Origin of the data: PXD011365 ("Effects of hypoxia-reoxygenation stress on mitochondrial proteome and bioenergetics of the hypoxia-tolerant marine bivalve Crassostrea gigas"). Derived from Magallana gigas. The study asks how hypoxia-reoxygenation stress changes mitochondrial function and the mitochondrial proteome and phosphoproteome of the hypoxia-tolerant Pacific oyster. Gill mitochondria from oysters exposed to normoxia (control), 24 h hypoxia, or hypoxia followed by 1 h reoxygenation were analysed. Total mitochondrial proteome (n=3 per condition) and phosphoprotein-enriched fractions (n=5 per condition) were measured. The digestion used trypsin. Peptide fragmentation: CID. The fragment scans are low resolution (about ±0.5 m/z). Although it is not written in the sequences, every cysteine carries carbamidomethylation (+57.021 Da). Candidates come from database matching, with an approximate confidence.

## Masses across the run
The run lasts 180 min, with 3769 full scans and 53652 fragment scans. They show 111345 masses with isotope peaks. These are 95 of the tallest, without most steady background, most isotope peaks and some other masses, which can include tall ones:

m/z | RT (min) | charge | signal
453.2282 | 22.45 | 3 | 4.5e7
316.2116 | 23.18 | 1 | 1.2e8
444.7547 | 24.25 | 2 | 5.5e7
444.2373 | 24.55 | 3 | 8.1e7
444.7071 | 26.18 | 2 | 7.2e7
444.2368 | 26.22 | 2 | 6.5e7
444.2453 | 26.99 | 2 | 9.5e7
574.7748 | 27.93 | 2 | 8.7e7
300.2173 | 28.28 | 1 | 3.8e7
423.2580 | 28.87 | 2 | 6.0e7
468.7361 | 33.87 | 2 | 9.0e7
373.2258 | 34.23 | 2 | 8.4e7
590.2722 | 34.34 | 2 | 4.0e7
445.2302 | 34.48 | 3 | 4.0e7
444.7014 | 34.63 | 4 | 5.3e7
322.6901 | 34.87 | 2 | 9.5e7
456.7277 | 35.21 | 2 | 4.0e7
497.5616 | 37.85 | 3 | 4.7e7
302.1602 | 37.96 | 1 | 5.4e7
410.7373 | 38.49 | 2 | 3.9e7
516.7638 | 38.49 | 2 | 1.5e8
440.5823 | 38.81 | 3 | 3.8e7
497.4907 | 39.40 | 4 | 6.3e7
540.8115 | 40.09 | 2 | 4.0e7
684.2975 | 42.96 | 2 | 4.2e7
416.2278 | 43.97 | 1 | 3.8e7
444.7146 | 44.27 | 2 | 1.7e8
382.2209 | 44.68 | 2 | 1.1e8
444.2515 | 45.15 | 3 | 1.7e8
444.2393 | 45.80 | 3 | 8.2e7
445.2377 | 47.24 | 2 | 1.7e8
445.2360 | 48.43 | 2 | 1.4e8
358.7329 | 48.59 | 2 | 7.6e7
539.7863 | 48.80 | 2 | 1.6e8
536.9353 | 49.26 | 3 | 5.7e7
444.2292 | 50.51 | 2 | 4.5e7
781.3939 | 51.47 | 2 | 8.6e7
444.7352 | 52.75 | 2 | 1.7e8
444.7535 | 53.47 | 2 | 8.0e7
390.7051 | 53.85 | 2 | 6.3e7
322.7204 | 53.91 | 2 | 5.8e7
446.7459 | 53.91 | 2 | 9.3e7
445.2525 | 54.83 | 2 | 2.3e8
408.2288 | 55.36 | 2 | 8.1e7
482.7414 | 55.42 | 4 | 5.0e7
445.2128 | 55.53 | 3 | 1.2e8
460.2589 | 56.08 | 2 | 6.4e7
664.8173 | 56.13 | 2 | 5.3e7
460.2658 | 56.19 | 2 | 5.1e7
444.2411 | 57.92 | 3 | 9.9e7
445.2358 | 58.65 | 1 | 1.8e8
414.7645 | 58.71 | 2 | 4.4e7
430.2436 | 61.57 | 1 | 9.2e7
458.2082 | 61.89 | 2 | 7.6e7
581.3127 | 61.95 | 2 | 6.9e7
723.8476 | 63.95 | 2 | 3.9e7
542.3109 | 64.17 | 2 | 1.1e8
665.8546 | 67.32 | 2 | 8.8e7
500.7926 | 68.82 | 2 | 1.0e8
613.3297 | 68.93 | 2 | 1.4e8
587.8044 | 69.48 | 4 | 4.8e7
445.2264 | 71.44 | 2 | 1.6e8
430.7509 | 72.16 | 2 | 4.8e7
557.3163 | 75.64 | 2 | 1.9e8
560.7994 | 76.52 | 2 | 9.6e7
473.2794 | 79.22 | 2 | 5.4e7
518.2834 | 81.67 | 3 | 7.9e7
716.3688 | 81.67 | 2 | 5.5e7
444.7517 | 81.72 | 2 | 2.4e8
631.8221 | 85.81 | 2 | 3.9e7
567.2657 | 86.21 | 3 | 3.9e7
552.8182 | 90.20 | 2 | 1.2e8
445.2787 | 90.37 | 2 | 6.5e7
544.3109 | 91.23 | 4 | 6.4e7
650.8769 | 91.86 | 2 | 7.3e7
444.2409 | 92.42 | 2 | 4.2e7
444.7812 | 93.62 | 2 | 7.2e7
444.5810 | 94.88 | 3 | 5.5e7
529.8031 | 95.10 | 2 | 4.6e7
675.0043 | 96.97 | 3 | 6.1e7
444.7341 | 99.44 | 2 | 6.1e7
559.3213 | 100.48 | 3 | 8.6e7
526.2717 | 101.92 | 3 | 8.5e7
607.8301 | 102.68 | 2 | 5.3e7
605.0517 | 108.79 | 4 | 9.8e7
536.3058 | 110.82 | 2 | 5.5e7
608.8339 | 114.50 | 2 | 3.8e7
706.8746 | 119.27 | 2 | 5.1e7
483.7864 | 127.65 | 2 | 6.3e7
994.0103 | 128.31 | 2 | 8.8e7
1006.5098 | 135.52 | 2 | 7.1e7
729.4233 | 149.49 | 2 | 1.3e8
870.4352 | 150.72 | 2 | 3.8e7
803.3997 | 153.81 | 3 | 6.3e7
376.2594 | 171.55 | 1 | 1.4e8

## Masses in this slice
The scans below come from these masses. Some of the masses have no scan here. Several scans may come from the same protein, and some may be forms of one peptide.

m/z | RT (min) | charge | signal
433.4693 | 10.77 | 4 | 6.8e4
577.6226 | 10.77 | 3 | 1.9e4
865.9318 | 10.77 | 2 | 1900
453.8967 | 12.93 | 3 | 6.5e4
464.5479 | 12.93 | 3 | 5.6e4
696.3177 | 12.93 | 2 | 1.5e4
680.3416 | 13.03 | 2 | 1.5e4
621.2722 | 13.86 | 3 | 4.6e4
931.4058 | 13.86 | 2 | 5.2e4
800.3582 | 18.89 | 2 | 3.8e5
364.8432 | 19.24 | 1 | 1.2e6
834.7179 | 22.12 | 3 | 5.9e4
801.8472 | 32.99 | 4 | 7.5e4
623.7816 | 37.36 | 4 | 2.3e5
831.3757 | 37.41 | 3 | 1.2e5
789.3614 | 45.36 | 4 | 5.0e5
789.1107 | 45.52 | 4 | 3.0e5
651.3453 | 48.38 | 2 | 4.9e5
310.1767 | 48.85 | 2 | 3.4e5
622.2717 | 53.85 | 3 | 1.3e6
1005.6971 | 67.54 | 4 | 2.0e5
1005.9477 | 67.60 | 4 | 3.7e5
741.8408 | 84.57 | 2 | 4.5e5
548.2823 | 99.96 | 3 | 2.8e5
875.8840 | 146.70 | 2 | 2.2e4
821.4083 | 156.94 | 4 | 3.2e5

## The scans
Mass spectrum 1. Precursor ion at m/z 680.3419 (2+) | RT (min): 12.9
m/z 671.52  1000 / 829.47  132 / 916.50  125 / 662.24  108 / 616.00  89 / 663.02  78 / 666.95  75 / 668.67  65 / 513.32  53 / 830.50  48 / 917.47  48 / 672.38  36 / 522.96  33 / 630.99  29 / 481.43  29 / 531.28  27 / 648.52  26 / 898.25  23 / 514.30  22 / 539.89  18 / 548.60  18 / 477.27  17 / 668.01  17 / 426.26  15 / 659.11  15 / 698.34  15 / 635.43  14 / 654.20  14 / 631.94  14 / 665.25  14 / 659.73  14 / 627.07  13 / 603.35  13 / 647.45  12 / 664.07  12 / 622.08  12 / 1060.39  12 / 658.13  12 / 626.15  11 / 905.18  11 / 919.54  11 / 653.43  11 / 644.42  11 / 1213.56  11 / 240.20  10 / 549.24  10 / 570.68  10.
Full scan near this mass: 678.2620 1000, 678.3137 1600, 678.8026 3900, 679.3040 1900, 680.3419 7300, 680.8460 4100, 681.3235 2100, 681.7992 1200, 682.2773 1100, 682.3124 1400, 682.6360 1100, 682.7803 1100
Fragment ions:
y8: 829.47
y9: 916.50
y10^2+: 522.96
y12^2+: 616.00
b5: 531.28
b5-H2O: 513.32
prec-H2O^2+: 671.52
y8 iso1: 830.50
y9 iso1: 917.47
Candidate: EGEKSPENAATVK
Reliability: 99%
Close rivals: n/a
Source protein: 5'-AMP-activated protein kinase subunit beta-1 (A0A8W8HT89, Magallana gigas)

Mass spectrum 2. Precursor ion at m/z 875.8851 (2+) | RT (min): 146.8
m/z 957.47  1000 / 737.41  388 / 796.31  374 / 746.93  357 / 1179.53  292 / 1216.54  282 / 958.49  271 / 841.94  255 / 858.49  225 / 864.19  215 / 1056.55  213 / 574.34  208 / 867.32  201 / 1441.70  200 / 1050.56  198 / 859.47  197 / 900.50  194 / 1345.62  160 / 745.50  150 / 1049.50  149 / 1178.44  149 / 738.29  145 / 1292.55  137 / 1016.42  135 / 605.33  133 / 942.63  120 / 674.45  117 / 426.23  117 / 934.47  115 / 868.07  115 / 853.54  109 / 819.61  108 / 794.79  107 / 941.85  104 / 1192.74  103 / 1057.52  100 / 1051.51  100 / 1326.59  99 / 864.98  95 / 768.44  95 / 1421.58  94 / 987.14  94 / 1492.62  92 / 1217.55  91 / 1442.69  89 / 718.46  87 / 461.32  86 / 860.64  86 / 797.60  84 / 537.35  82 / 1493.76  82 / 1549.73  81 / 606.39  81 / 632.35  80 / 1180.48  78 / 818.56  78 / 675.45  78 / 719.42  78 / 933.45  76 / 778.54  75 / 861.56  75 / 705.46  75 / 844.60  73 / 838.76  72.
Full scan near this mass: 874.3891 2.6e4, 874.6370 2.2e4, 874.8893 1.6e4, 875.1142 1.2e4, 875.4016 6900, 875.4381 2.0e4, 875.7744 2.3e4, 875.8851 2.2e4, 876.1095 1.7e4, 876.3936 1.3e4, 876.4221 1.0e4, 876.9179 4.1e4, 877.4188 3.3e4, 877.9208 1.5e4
Fragment ions:
y5: 605.33
y6: 718.46
y7: 819.61
y8: 934.47
y9: 1049.50
y10: 1178.44
b3: 426.23
Candidate: YFDFEDDTLDMALR
Reliability: 90%
Close rivals: n/a
Source protein: PH and SEC7 domain-containing protein 3 (A0A8W8JTC0, Magallana gigas)

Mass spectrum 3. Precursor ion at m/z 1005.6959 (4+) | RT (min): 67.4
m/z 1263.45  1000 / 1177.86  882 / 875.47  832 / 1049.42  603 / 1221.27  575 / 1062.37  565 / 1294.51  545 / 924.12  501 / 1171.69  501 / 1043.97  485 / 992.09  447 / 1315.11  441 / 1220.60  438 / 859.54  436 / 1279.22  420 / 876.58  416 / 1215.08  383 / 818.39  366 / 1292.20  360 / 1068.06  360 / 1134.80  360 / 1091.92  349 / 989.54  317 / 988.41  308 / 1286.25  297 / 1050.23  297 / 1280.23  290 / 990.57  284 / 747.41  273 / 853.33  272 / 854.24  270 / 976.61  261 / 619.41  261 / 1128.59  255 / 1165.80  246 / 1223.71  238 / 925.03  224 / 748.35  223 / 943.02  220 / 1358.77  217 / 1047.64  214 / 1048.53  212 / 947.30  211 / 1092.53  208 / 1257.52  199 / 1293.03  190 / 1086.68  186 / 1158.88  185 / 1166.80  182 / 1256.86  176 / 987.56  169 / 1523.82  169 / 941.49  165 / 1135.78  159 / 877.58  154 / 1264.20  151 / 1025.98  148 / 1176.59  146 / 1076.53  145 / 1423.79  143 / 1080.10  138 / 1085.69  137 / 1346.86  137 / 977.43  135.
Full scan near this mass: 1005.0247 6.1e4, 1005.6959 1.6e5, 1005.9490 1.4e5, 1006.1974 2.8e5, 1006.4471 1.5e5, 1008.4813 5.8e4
Fragment ions:
y5: 619.41
y6: 747.41
y7: 818.39
y8: 875.47
y9: 976.61
y10: 1047.64
y11: 1176.59
b15^2+: 859.54
b16^2+: 924.12
b21^2+: 1165.80
b23^2+: 1279.22
b23^3+: 853.33
b29^3+: 1049.42
b31^3+: 1091.92
b32^3+: 1134.80
b33^3+: 1177.86
b36^3+: 1292.20
y8 iso1: 876.58
y9 iso1: 977.43
Candidate: DEGKNENLEESKQSEEPADEANIASEEATGAQEQQSK
Reliability: 90%
Close rivals: n/a
Source protein: 5'-AMP-activated protein kinase subunit beta-1 (A0A8W8HT89, Magallana gigas)

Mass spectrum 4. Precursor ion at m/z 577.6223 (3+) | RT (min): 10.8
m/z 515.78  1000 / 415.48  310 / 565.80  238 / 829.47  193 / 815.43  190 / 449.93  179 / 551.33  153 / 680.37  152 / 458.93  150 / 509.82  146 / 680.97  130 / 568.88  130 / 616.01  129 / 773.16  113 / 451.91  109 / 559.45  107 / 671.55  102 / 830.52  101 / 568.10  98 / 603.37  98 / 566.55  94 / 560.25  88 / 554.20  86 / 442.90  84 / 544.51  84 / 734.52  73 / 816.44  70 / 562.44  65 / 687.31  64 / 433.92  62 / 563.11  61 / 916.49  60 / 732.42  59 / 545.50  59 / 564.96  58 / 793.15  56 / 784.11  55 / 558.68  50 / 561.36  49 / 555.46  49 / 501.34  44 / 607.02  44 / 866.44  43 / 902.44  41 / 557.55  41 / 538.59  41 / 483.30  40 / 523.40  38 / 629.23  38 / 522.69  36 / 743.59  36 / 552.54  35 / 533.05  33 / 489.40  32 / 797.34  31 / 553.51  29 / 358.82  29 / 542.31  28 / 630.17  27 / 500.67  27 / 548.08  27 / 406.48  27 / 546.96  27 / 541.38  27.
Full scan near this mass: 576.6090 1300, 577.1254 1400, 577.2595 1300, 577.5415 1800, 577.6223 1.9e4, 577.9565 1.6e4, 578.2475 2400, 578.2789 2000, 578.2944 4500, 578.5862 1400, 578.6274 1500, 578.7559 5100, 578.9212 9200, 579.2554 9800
Compared with scan 1, the neutral mass is about 371.18 Da heavier. Recurring here: that scan's y8, y9 and y12^2+. Shifted by that mass: that scan's b5 to 902.44 (b9 here).
Fragment ions:
y5: 489.40
y6: 603.37
y7: 732.42
y8: 829.47
y8^2+: 415.48
y9: 916.49
y9^2+: 458.93
y12^2+: 616.01
y13^2+: 680.37
y15^2+: 773.16
y15^3+: 515.78
y16^3+: 554.20
b5: 501.34
b7: 687.31
b8: 815.43
b9: 902.44
b9^2+: 451.91
y9-H2O^2+: 449.93
y13-H2O^2+: 671.55
b9-H2O^2+: 442.90
b8 iso1: 816.44
Candidate: ADGKEGEKSPENAATVK
Reliability: 99%
Close rivals: n/a
Source protein: 5'-AMP-activated protein kinase subunit beta-1 (A0A8W8HT89, Magallana gigas)

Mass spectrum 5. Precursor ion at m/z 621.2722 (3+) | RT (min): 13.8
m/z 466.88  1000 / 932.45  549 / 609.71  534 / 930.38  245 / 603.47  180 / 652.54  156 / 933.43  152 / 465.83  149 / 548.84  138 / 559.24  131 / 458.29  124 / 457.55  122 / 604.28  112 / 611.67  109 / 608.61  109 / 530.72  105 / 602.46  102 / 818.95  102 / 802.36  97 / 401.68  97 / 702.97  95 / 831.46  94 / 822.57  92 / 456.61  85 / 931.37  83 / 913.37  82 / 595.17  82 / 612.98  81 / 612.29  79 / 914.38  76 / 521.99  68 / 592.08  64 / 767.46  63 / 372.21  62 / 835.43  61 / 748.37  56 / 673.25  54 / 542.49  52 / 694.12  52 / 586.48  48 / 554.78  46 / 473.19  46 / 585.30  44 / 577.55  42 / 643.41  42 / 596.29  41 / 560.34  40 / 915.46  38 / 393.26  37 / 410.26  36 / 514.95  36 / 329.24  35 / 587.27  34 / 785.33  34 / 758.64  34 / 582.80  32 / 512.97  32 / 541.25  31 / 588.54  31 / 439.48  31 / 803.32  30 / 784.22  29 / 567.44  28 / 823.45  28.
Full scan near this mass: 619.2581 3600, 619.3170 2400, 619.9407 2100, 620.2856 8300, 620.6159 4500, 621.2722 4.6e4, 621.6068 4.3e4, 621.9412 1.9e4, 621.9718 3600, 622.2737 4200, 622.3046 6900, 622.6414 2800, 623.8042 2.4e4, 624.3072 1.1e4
Fragment ions:
y6: 748.37
y7: 835.43
y8: 932.45
y8^2+: 466.88
y9^2+: 530.72
y10^2+: 595.17
y11^2+: 652.54
y12^2+: 702.97
y13^2+: 767.46
y14^2+: 831.46
b3: 329.24
b4: 458.29
b5: 559.24
b6: 673.25
b7: 802.36
b8: 930.38
b8^2+: 465.83
y14-H2O^2+: 822.57
b5-H2O: 541.25
b8-NH3: 913.37
b10-H2O^2+: 548.84
b11-H2O^2+: 612.98
b5 iso1: 560.34
b7 iso1: 803.32
b8 iso1: 931.37
y8 iso1: 933.43
Candidate: AEQETNEQPSQNETEK
Reliability: 99%
Close rivals: n/a
Source protein: 5'-AMP-activated protein kinase subunit beta-1 (A0A8W8HT89, Magallana gigas)

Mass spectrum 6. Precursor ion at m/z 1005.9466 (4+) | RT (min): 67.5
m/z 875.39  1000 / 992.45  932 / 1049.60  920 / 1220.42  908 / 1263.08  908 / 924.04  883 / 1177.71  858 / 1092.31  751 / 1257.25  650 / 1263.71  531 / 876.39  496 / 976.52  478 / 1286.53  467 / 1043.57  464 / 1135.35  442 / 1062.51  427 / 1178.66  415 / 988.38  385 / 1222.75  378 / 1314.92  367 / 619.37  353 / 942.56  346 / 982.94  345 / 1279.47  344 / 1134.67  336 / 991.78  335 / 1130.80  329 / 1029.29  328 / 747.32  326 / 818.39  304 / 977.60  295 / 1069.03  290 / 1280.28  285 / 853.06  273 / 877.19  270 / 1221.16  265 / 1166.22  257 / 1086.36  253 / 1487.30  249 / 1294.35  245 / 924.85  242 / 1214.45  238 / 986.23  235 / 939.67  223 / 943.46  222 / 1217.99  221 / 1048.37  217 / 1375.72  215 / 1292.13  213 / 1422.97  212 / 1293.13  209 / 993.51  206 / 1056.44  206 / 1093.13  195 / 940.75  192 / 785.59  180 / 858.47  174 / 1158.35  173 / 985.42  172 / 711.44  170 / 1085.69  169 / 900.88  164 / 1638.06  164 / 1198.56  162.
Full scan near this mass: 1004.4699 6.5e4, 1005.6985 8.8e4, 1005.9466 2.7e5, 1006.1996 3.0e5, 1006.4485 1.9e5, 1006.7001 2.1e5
Fragment ions:
y5: 619.37
y6: 747.32
y7: 818.39
y8: 875.39
y9: 976.52
b10: 1158.35
b16^2+: 924.04
b22^2+: 1222.75
b23^2+: 1279.47
b24^2+: 1314.92
b32^3+: 1134.67
b33^3+: 1177.71
b34^3+: 1220.42
b35^3+: 1263.08
b36^3+: 1292.13
y8-NH3: 858.47
y13-NH3: 1375.72
b26^2+ or y27-H2O^2+: 1422.97
b27^2+ or y28-H2O^2+: 1487.30
y8 iso1: 876.39
y9 iso1: 977.60
Candidate: DEGKNENLEESKQSEEPADEANIASEEATGAQEQQSK at M+1
Reliability: 50%
Close rivals: DEGKNENLEESKQSEEPADEAN[Deamidated]IASEEATGAQEQQSK (confidence 15%); DEGKNENLEESKQ[Deamidated]SEEPADEANIASEEATGAQEQQSK (confidence 10%); DEGKN[Deamidated]ENLEESKQSEEPADEANIASEEATGAQEQQSK (confidence 5%); other (confidence 20%)
Source protein: 5'-AMP-activated protein kinase subunit beta-1 (A0A8W8HT89, Magallana gigas), if the peptide is right

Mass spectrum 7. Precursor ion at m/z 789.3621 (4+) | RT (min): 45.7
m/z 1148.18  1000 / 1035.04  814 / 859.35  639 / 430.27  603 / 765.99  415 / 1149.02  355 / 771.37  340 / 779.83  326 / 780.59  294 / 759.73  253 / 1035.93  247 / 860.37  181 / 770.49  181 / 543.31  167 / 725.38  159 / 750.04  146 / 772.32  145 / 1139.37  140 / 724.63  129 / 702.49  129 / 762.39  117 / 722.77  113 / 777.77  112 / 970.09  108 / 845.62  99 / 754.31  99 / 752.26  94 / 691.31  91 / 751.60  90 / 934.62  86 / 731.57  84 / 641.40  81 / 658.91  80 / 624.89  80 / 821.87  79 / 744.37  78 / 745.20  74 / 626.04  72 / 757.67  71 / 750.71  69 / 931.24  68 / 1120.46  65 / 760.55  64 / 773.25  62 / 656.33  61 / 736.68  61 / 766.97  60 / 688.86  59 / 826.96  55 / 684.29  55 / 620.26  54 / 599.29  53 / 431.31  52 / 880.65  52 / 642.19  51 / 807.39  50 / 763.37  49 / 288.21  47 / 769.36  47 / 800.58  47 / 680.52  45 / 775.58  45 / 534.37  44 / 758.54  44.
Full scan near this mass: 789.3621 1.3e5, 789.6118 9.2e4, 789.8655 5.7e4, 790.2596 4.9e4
Fragment ions:
y5: 620.26
y6: 691.31
y7: 762.39
y8: 859.35
y8^2+: 430.27
y10^2+: 543.31
y14^2+: 777.77
y17^2+: 934.62
y18^2+: 970.09
b7: 769.36
b15^2+: 800.58
b19^2+: 1035.04
b20^3+: 722.77
b21^2+: 1148.18
b21^3+: 765.99
b24^3+: 845.62
y7-H2O: 744.37
b7-NH3 or b14^2+: 752.26
y7 iso1: 763.37
y8 iso1: 860.37
Candidate: SEETPKPDETTADTPKPDEPEPAAQEESK at M+1
Reliability: 99%
Close rivals: n/a
Source protein: 5'-AMP-activated protein kinase subunit beta-1 (A0A8W8HT89, Magallana gigas)

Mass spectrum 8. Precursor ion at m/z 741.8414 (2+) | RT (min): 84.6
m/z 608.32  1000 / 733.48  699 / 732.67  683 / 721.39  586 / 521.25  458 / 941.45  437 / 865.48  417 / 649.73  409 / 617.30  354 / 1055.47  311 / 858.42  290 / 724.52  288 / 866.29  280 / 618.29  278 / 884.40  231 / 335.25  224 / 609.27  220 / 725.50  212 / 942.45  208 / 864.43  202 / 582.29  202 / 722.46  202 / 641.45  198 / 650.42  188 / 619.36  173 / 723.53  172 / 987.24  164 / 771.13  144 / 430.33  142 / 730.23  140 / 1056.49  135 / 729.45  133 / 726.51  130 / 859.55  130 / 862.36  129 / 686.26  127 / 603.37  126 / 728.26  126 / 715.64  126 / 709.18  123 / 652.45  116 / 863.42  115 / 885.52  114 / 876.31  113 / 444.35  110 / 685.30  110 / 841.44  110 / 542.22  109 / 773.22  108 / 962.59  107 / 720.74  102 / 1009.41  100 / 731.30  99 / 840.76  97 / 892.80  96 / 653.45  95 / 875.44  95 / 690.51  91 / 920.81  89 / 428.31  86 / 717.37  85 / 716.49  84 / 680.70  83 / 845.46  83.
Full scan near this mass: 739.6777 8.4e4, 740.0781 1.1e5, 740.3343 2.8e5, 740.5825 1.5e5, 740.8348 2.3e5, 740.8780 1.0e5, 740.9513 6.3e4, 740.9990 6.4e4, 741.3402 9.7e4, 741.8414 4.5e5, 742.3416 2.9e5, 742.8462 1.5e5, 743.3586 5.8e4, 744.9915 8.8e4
Fragment ions:
y2: 335.25
y3: 521.25
y4: 608.32
y5: 721.39
y6: 884.40
y7: 941.45
y8: 1055.47
y10^2+: 649.73
y11^2+: 685.30
b4: 428.31
b5: 542.22
b8: 875.44
b6-NH3: 582.29
b8-NH3: 858.42
prec-H2O^2+: 732.67
y4 iso1: 609.27
y5 iso1: 722.46
b8-NH3 iso1: 859.55
y6 iso1: 885.52
y7 iso1: 942.45
y8 iso1: 1056.49
Candidate: LANENGYLSWCR
Reliability: 99%
Close rivals: n/a
Source protein: Uncharacterized protein (CGI_10019815, K1Q8W0, Magallana gigas)

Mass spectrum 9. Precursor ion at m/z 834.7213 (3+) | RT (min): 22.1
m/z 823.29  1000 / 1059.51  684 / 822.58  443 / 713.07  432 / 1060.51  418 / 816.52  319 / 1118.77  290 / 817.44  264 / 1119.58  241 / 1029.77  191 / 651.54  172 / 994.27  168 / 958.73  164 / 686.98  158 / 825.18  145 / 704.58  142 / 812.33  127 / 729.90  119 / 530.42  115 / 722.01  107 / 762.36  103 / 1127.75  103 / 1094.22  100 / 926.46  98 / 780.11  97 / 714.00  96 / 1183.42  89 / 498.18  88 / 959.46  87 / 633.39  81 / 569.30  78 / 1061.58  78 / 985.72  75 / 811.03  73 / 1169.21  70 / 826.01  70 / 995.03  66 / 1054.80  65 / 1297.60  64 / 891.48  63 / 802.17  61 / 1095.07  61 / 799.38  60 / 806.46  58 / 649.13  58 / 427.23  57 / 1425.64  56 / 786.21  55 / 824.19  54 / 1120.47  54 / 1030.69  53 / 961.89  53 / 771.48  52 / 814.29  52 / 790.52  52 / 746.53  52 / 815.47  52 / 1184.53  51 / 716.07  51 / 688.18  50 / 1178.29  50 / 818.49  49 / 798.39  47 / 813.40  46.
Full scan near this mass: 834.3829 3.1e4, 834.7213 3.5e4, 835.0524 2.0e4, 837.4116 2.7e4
Fragment ions:
y6: 633.39
y7: 762.36
y8: 891.48
y10: 1059.51
y10^2+: 530.42
y12^2+: 651.54
y13^2+: 716.07
y14^2+: 780.11
y17^2+: 958.73
y18^2+: 994.27
y19^2+: 1029.77
b15^2+: 806.46
b21^2+: 1127.75
b4-NH3: 427.23
b5-NH3: 498.18
b6-NH3: 569.30
b8-H2O: 812.33
b11-H2O: 1183.42
b12-H2O: 1297.60
b13-H2O: 1425.64
b9-H2O or b17-H2O^2+: 926.46
y10 iso1: 1060.51
Candidate: QGEEAATE[Methyl]NKENKPAEEAANETK
Reliability: 70%
Close rivals: QGEEAATENKE[Methyl]NKPAEEAANETK (confidence 10%); other (confidence 20%)
The peaks do not settle the modification site.
Source protein: 5'-AMP-activated protein kinase subunit beta-1 (A0A8W8HT89, Magallana gigas), if the peptide is right

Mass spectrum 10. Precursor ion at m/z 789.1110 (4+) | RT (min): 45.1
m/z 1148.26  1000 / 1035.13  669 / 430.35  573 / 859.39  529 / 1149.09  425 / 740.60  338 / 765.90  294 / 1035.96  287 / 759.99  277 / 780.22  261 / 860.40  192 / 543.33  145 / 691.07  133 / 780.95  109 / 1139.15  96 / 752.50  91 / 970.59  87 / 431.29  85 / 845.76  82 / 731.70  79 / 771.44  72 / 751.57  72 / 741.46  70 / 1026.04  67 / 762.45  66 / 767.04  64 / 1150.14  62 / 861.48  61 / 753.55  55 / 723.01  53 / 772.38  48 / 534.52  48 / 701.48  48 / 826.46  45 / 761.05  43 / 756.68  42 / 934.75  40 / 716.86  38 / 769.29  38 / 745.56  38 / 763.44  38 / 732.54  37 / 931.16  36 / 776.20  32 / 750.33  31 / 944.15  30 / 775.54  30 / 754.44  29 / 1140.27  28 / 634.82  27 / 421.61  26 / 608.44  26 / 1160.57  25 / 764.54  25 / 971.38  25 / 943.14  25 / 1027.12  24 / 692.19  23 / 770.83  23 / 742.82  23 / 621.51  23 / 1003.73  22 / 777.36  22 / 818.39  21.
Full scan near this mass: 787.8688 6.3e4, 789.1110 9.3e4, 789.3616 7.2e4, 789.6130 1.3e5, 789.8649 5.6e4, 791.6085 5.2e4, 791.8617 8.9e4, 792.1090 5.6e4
Fragment ions:
y6: 691.07
y7: 762.45
y8: 859.39
y8^2+: 430.35
y10^2+: 543.33
y15^2+: 826.46
b19^2+: 1035.13
b21^2+: 1148.26
b21^3+: 765.90
b24^3+: 845.76
b21-H2O^2+: 1139.15
y6 iso1: 692.19
y7 iso1: 763.44
y8 iso1: 860.40
Candidate: SEETPKPDETTADTPKPDEPEPAAQEESK
Reliability: 90%
Close rivals: n/a
Source protein: 5'-AMP-activated protein kinase subunit beta-1 (A0A8W8HT89, Magallana gigas)

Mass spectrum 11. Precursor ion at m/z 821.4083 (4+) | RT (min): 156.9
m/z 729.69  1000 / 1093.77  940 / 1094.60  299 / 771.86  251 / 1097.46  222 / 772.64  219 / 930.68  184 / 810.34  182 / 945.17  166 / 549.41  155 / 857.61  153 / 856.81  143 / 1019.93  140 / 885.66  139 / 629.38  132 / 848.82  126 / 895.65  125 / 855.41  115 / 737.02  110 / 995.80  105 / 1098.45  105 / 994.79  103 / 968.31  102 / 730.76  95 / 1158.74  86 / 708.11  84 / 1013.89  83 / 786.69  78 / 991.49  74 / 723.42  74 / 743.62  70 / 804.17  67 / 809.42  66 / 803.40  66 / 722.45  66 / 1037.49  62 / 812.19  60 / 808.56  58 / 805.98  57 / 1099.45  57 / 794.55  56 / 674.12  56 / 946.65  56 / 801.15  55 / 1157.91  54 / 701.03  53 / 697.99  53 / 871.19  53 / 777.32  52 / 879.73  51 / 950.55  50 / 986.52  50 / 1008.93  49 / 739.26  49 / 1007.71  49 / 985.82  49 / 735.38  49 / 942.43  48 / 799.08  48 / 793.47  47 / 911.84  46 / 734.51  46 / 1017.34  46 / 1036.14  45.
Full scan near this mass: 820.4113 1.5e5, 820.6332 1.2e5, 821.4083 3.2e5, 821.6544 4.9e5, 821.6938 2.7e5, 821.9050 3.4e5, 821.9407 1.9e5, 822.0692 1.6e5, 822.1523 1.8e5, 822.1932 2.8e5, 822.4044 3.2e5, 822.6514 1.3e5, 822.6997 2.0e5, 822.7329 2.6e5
Fragment ions:
y16^2+: 895.65
y17^2+: 945.17
y20^2+: 1093.77
y20^3+: 729.69
y22^3+: 810.34
y24^3+: 885.66
b6: 629.38
b8: 855.41
b10: 1097.46
b10^2+: 549.41
b9 or b18^2+: 968.31
b10 iso1: 1098.45
Candidate: AHMAAFPELEPSLVETVIGEVDESGDLDRR
Reliability: 90%
Close rivals: n/a
Source protein: PH and SEC7 domain-containing protein 3 (A0A8W8JTC0, Magallana gigas)

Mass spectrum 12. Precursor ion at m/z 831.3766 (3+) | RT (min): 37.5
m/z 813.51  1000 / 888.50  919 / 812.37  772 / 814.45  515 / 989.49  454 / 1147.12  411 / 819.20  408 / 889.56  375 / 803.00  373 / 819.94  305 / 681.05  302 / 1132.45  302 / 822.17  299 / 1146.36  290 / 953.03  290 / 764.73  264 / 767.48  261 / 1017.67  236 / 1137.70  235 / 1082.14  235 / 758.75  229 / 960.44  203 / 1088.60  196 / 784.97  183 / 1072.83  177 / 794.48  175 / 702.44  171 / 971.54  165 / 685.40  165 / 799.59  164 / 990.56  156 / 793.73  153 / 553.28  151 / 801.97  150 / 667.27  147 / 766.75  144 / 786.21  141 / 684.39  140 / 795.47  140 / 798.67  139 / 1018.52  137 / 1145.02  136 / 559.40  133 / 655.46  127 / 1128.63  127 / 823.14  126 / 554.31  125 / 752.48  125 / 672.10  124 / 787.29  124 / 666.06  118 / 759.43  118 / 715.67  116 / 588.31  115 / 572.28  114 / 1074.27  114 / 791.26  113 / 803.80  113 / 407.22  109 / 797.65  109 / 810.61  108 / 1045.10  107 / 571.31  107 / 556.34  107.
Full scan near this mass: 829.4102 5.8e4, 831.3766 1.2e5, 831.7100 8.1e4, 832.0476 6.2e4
Fragment ions:
y7: 791.26
y8: 888.50
y9: 989.49
y12^2+: 681.05
y17^2+: 953.03
y18^2+: 1017.67
y19^2+: 1082.14
b5: 588.31
b8: 960.44
b10: 1132.45
b13^2+: 752.48
b14^2+: 803.00
b19^2+: 1088.60
b20^2+: 1145.02
b17-H2O^2+ or y9-H2O: 971.54
y8 iso1: 889.56
y9 iso1: 990.56
Candidate: TVEEEKDEGDNEKTPEESEIGK
Reliability: 99%
Close rivals: n/a
Source protein: a variant or close relative of 5'-AMP-activated protein kinase subunit beta-1 (A0A8W8HT89, Magallana gigas)

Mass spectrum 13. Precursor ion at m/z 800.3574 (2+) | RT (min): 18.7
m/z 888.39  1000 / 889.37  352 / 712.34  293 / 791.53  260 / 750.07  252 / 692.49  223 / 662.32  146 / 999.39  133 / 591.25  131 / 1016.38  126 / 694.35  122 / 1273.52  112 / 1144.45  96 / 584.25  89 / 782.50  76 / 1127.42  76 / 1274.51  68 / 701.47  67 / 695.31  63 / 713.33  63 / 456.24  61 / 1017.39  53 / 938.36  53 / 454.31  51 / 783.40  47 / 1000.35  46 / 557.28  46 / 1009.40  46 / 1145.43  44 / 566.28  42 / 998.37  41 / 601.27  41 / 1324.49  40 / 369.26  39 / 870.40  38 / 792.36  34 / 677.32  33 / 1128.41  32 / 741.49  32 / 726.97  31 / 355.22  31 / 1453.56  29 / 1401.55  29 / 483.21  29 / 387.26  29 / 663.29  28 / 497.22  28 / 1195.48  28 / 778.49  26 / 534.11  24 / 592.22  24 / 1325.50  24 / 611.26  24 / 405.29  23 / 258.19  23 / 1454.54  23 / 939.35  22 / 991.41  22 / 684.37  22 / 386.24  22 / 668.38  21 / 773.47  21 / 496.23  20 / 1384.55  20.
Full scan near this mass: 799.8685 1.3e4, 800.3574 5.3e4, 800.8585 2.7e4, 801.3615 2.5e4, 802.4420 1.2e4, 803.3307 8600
Fragment ions:
y3: 405.29
y4: 534.11
y5: 591.25
y6: 662.32
y8: 888.39
y9: 1016.38
y10: 1144.45
y11: 1273.52
y12: 1401.55
y12^2+: 701.47
y13^2+: 750.07
b4: 456.24
b5: 584.25
b6: 712.34
b8: 938.36
b9: 1009.40
b11: 1195.48
b12: 1324.49
b13: 1453.56
y2-H2O: 258.19
y8-H2O: 870.40
y9-H2O: 998.37
y9-NH3: 999.39
y10-NH3: 1127.42
y12-NH3: 1384.55
y12-H2O^2+: 692.49
b5-H2O: 566.28
b6-H2O: 694.35
b9-H2O: 991.41
a6: 684.37
prec-H2O^2+: 791.53
y5 iso1: 592.22
y6 iso1: 663.29
b6 iso1: 713.33
y8 iso1: 889.37
b8 iso1: 939.35
y9-NH3 iso1: 1000.35
y9 iso1: 1017.39
y10-NH3 iso1: 1128.41
y10 iso1: 1145.43
y11 iso1: 1274.51
b12 iso1: 1325.50
b13 iso1: 1454.54
Candidate: TPQEQQPEAGEEEK
Reliability: 99%
Close rivals: n/a
Source protein: a variant or close relative of 5'-AMP-activated protein kinase subunit beta-1 (A0A8W8HT89, Magallana gigas)

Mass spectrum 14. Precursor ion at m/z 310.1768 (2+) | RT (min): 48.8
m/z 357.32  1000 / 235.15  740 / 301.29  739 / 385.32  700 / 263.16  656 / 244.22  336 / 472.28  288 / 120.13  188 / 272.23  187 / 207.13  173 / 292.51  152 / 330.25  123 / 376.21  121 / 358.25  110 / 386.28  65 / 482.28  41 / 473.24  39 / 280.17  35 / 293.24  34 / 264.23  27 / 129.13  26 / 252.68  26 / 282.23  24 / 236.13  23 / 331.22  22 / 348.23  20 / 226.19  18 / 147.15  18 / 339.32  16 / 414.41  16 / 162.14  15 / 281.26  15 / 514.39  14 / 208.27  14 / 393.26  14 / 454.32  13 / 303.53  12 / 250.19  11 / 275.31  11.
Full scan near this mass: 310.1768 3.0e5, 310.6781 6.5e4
Fragment ions: none
Candidate: no peptide assigned

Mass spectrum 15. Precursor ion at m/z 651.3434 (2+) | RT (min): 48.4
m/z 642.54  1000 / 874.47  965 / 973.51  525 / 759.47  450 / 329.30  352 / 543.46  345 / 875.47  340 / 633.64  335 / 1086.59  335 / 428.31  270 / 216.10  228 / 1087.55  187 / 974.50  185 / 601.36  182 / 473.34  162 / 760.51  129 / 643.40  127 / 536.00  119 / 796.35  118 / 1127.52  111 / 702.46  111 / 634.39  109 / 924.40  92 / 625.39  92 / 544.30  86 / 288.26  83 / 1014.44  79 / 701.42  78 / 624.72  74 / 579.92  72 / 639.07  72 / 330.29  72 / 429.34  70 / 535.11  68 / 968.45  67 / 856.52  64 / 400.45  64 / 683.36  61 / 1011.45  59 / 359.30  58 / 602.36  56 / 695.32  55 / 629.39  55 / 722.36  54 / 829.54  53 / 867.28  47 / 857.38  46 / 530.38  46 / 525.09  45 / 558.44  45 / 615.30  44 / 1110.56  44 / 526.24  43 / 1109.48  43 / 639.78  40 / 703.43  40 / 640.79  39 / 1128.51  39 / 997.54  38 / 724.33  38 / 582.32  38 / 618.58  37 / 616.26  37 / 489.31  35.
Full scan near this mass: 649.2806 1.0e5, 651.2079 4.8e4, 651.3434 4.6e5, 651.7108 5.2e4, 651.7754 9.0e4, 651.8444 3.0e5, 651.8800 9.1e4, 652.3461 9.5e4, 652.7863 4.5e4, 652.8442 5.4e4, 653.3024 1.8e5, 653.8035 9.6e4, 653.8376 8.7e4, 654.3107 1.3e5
Fragment ions:
y2: 288.26
y3: 359.30
y4: 473.34
y5: 601.36
y6: 702.46
y7: 759.47
y8: 874.47
y9: 973.51
y10: 1086.59
b2: 216.10
b3: 329.30
b4: 428.31
b5: 543.46
b7: 701.42
b8: 829.54
b10: 1014.44
b11: 1127.52
y8-H2O: 856.52
b6-H2O: 582.32
b7-H2O: 683.36
b10-NH3: 997.54
b11-NH3: 1110.56
prec-H2O^2+: 642.54
b4 iso1: 429.34
b5 iso1: 544.30
y5 iso1: 602.36
y6 iso1: 703.43
y7 iso1: 760.51
y8 iso1: 875.47
y9 iso1: 974.50
y10 iso1: 1087.55
b11 iso1: 1128.51
Candidate: SQLVDGTQNAIR
Reliability: 99%
Close rivals: n/a
Source protein: PH and SEC7 domain-containing protein 3 (A0A8W8JTC0, Magallana gigas)

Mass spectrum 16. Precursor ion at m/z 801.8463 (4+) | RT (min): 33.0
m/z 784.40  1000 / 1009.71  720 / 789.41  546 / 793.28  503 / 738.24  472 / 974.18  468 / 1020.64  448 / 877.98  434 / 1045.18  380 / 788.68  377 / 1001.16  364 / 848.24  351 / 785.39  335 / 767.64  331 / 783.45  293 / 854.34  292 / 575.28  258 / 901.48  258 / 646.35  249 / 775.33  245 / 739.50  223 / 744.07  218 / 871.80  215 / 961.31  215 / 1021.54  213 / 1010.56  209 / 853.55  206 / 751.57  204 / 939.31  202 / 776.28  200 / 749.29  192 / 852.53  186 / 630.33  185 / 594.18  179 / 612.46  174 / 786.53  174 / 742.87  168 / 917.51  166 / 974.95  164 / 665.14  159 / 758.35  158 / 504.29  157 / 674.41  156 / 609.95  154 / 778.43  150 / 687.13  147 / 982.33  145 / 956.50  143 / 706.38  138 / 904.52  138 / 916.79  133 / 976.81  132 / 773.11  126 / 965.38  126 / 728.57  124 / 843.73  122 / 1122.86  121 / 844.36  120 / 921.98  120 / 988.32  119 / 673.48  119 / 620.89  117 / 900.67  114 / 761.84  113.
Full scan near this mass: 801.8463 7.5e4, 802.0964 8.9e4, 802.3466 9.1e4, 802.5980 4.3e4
Fragment ions:
y4: 504.29
y5: 575.28
y6: 646.35
y7: 775.33
y8: 904.52
y9: 961.31
y14^2+: 788.68
y15^2+: 852.53
y17^2+: 974.18
y18^2+: 1009.71
y19^2+: 1045.18
b6: 630.33
b9: 988.32
b14^2+: 751.57
y7-NH3: 758.35
y12^2+ or y18^3+: 673.48
Candidate: GKEEGEENDQAANEQTEQKQGEEAANENK
Reliability: 99%
Close rivals: n/a
Source protein: a variant or close relative of 5'-AMP-activated protein kinase subunit beta-1 (A0A8W8HT89, Magallana gigas)

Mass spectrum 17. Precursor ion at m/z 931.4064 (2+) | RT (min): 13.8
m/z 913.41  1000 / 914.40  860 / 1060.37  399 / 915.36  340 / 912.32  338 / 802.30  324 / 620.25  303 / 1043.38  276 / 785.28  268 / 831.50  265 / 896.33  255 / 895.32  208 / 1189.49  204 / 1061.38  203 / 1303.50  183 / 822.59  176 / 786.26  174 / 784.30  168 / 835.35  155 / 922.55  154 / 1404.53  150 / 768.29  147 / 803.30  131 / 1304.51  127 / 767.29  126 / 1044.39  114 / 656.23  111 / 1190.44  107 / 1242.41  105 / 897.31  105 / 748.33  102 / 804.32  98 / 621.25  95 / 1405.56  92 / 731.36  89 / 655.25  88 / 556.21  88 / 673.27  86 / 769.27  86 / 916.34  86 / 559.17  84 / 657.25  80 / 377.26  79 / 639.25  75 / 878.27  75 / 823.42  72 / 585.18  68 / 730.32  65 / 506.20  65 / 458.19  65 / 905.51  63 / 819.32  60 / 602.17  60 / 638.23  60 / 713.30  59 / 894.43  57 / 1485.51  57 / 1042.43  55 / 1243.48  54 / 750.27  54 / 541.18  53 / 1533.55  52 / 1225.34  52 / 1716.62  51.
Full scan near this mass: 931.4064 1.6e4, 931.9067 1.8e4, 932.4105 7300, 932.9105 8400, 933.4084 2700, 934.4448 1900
The same neutral mass as scan 5, at another charge and at about the same time. The peaks in common include scan 5's b4, b5, b6, b7, y6, y7, y13^2+ and y14^2+.
Fragment ions:
y3: 377.26
y4: 506.20
y5: 620.25
y6: 748.33
y7: 835.35
y9: 1060.37
y10: 1189.49
y11: 1303.50
y12: 1404.53
y13: 1533.55
y13^2+: 767.29
y14^2+: 831.50
y15^2+: 896.33
b4: 458.19
b5: 559.17
b6: 673.27
b7: 802.30
b11: 1242.41
b13: 1485.51
y5-H2O: 602.17
y6-H2O: 730.32
y6-NH3: 731.36
y9-H2O: 1042.43
y9-NH3: 1043.38
b5-H2O: 541.18
b6-H2O: 655.25
b6-NH3: 656.23
b7-H2O: 784.30
b7-NH3: 785.28
b8-H2O: 912.32
b8-NH3: 913.41
b11-NH3: 1225.34
prec-H2O^2+: 922.55
y5 iso1: 621.25
b7-NH3 iso1: 786.26
b7 iso1: 803.30
y9-NH3 iso1: 1044.39
y9 iso1: 1061.38
y10 iso1: 1190.44
b11 iso1: 1243.48
y11 iso1: 1304.51
y12 iso1: 1405.56
Candidate: AEQETNEQPSQNETEK
Reliability: 99%
Close rivals: n/a
Source protein: 5'-AMP-activated protein kinase subunit beta-1 (A0A8W8HT89, Magallana gigas)

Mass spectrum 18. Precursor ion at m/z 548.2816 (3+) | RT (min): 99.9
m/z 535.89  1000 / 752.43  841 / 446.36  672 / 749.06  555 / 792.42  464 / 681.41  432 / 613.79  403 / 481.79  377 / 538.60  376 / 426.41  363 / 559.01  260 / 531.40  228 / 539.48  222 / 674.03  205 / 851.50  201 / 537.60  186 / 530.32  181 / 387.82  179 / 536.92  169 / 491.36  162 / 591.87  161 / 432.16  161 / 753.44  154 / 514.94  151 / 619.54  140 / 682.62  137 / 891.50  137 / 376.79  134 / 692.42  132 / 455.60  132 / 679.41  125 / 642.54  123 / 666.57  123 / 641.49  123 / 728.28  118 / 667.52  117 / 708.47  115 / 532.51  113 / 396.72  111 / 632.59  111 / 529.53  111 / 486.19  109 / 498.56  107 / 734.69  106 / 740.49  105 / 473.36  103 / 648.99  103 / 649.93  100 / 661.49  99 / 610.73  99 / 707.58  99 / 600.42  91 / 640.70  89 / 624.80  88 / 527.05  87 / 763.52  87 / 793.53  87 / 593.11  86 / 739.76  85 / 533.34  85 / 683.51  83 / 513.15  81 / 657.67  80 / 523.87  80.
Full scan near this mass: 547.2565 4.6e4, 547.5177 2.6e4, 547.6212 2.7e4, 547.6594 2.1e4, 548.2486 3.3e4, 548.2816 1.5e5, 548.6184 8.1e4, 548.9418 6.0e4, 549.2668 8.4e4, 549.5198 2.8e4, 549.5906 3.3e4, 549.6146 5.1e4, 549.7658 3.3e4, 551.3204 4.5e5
Fragment ions:
y5: 681.41
y6: 752.43
y7: 851.50
y7^2+: 426.41
b6: 679.41
b7: 792.42
b7^2+: 396.72
b8: 891.50
b8^2+: 446.36
b9^2+: 481.79
b13^2+: 749.06
y6 iso1: 753.44
b7 iso1: 793.53
Candidate: KNDFSSLVAEEYLK
Reliability: 99%
Close rivals: n/a
Source protein: PH and SEC7 domain-containing protein 3 (A0A8W8JTC0, Magallana gigas)

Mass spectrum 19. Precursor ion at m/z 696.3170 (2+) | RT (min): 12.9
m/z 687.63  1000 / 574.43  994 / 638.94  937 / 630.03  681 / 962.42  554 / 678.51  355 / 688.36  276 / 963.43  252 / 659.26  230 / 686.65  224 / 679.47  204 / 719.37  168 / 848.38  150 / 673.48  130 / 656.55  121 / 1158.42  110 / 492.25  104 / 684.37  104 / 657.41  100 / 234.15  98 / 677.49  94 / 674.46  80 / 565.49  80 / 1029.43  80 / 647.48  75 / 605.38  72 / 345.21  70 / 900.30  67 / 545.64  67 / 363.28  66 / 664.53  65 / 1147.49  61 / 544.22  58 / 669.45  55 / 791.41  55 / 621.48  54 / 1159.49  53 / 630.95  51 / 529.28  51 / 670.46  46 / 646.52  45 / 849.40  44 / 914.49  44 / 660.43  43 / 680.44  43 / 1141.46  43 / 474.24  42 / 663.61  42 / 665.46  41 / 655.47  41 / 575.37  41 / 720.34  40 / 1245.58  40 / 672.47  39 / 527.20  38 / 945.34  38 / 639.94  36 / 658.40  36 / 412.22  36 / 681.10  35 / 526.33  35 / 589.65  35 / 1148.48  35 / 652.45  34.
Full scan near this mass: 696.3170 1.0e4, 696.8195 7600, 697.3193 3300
Fragment ions:
y2: 234.15
y3: 363.28
y4: 492.25
y5: 605.38
y6: 719.37
y7: 848.38
y8: 962.42
y10: 1147.49
y10^2+: 574.43
y11^2+: 638.94
b5: 544.22
b8: 900.30
b9: 1029.43
b10: 1158.42
b11: 1245.58
y3-H2O: 345.21
y4-H2O: 474.24
y8-NH3: 945.34
y11-H2O^2+: 630.03
b4-H2O: 412.22
b5-H2O: 526.33
b5-NH3: 527.20
b10-NH3: 1141.46
prec-H2O^2+: 687.63
y6 iso1: 720.34
y7 iso1: 849.40
y8 iso1: 963.43
y10 iso1: 1148.48
b10 iso1: 1159.49
Candidate: DEGKNENLEESK
Reliability: 99%
Close rivals: n/a
Source protein: 5'-AMP-activated protein kinase subunit beta-1 (A0A8W8HT89, Magallana gigas)

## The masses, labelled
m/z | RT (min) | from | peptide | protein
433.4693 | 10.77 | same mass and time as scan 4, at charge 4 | ADGKEGEKSPENAATVK | 5'-AMP-activated protein kinase subunit beta-1 (A0A8W8HT89)
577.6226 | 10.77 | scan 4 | ADGKEGEKSPENAATVK | 5'-AMP-activated protein kinase subunit beta-1 (A0A8W8HT89)
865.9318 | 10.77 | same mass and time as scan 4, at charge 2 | ADGKEGEKSPENAATVK | 5'-AMP-activated protein kinase subunit beta-1 (A0A8W8HT89)
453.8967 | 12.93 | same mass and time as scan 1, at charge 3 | EGEKSPENAATVK | 5'-AMP-activated protein kinase subunit beta-1 (A0A8W8HT89)
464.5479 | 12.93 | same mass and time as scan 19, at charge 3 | DEGKNENLEESK | 5'-AMP-activated protein kinase subunit beta-1 (A0A8W8HT89)
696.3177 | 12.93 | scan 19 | DEGKNENLEESK | 5'-AMP-activated protein kinase subunit beta-1 (A0A8W8HT89)
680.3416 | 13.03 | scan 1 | EGEKSPENAATVK | 5'-AMP-activated protein kinase subunit beta-1 (A0A8W8HT89)
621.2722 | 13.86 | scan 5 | AEQETNEQPSQNETEK | 5'-AMP-activated protein kinase subunit beta-1 (A0A8W8HT89)
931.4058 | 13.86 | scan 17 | AEQETNEQPSQNETEK | 5'-AMP-activated protein kinase subunit beta-1 (A0A8W8HT89)
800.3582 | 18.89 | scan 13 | TPQEQQPEAGEEEK | a variant or close relative of 5'-AMP-activated protein kinase subunit beta-1 (A0A8W8HT89)
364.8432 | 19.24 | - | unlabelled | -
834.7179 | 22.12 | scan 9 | QGEEAATE[Methyl]NKENKPAEEAANETK (uncertain) | 5'-AMP-activated protein kinase subunit beta-1 (A0A8W8HT89), if the peptide is right
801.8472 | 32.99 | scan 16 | GKEEGEENDQAANEQTEQKQGEEAANENK | a variant or close relative of 5'-AMP-activated protein kinase subunit beta-1 (A0A8W8HT89)
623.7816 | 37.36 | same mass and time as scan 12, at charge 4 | TVEEEKDEGDNEKTPEESEIGK | a variant or close relative of 5'-AMP-activated protein kinase subunit beta-1 (A0A8W8HT89)
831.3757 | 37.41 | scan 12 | TVEEEKDEGDNEKTPEESEIGK | a variant or close relative of 5'-AMP-activated protein kinase subunit beta-1 (A0A8W8HT89)
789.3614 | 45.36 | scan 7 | SEETPKPDETTADTPKPDEPEPAAQEESK at M+1 | 5'-AMP-activated protein kinase subunit beta-1 (A0A8W8HT89)
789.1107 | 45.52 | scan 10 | SEETPKPDETTADTPKPDEPEPAAQEESK | 5'-AMP-activated protein kinase subunit beta-1 (A0A8W8HT89)
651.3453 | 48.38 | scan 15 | SQLVDGTQNAIR | PH and SEC7 domain-containing protein 3 (A0A8W8JTC0)
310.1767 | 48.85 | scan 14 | unlabelled | -
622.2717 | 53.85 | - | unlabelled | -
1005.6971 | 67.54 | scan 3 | DEGKNENLEESKQSEEPADEANIASEEATGAQEQQSK | 5'-AMP-activated protein kinase subunit beta-1 (A0A8W8HT89)
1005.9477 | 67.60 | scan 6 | DEGKNENLEESKQSEEPADEANIASEEATGAQEQQSK at M+1 (only a guess) | 5'-AMP-activated protein kinase subunit beta-1 (A0A8W8HT89), if the peptide is right
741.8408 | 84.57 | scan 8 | LANENGYLSWCR | Uncharacterized protein (K1Q8W0)
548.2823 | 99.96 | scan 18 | KNDFSSLVAEEYLK | PH and SEC7 domain-containing protein 3 (A0A8W8JTC0)
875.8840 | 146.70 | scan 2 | YFDFEDDTLDMALR | PH and SEC7 domain-containing protein 3 (A0A8W8JTC0)
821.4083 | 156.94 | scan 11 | AHMAAFPELEPSLVETVIGEVDESGDLDRR | PH and SEC7 domain-containing protein 3 (A0A8W8JTC0)

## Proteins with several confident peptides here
- Scans 1, 3, 4, 5, 7, 10, 12, 13, 16, 17 and 19: 9 peptides of 5'-AMP-activated protein kinase subunit beta-1 (A0A8W8HT89, Magallana gigas) or of its close relatives. Scans 6 and 9 may belong here too.
- Scans 2, 11, 15 and 18: 4 peptides of PH and SEC7 domain-containing protein 3 (A0A8W8JTC0, Magallana gigas). These scans cover residues 374-401, 590-601 and 744-773 of its 818 residues.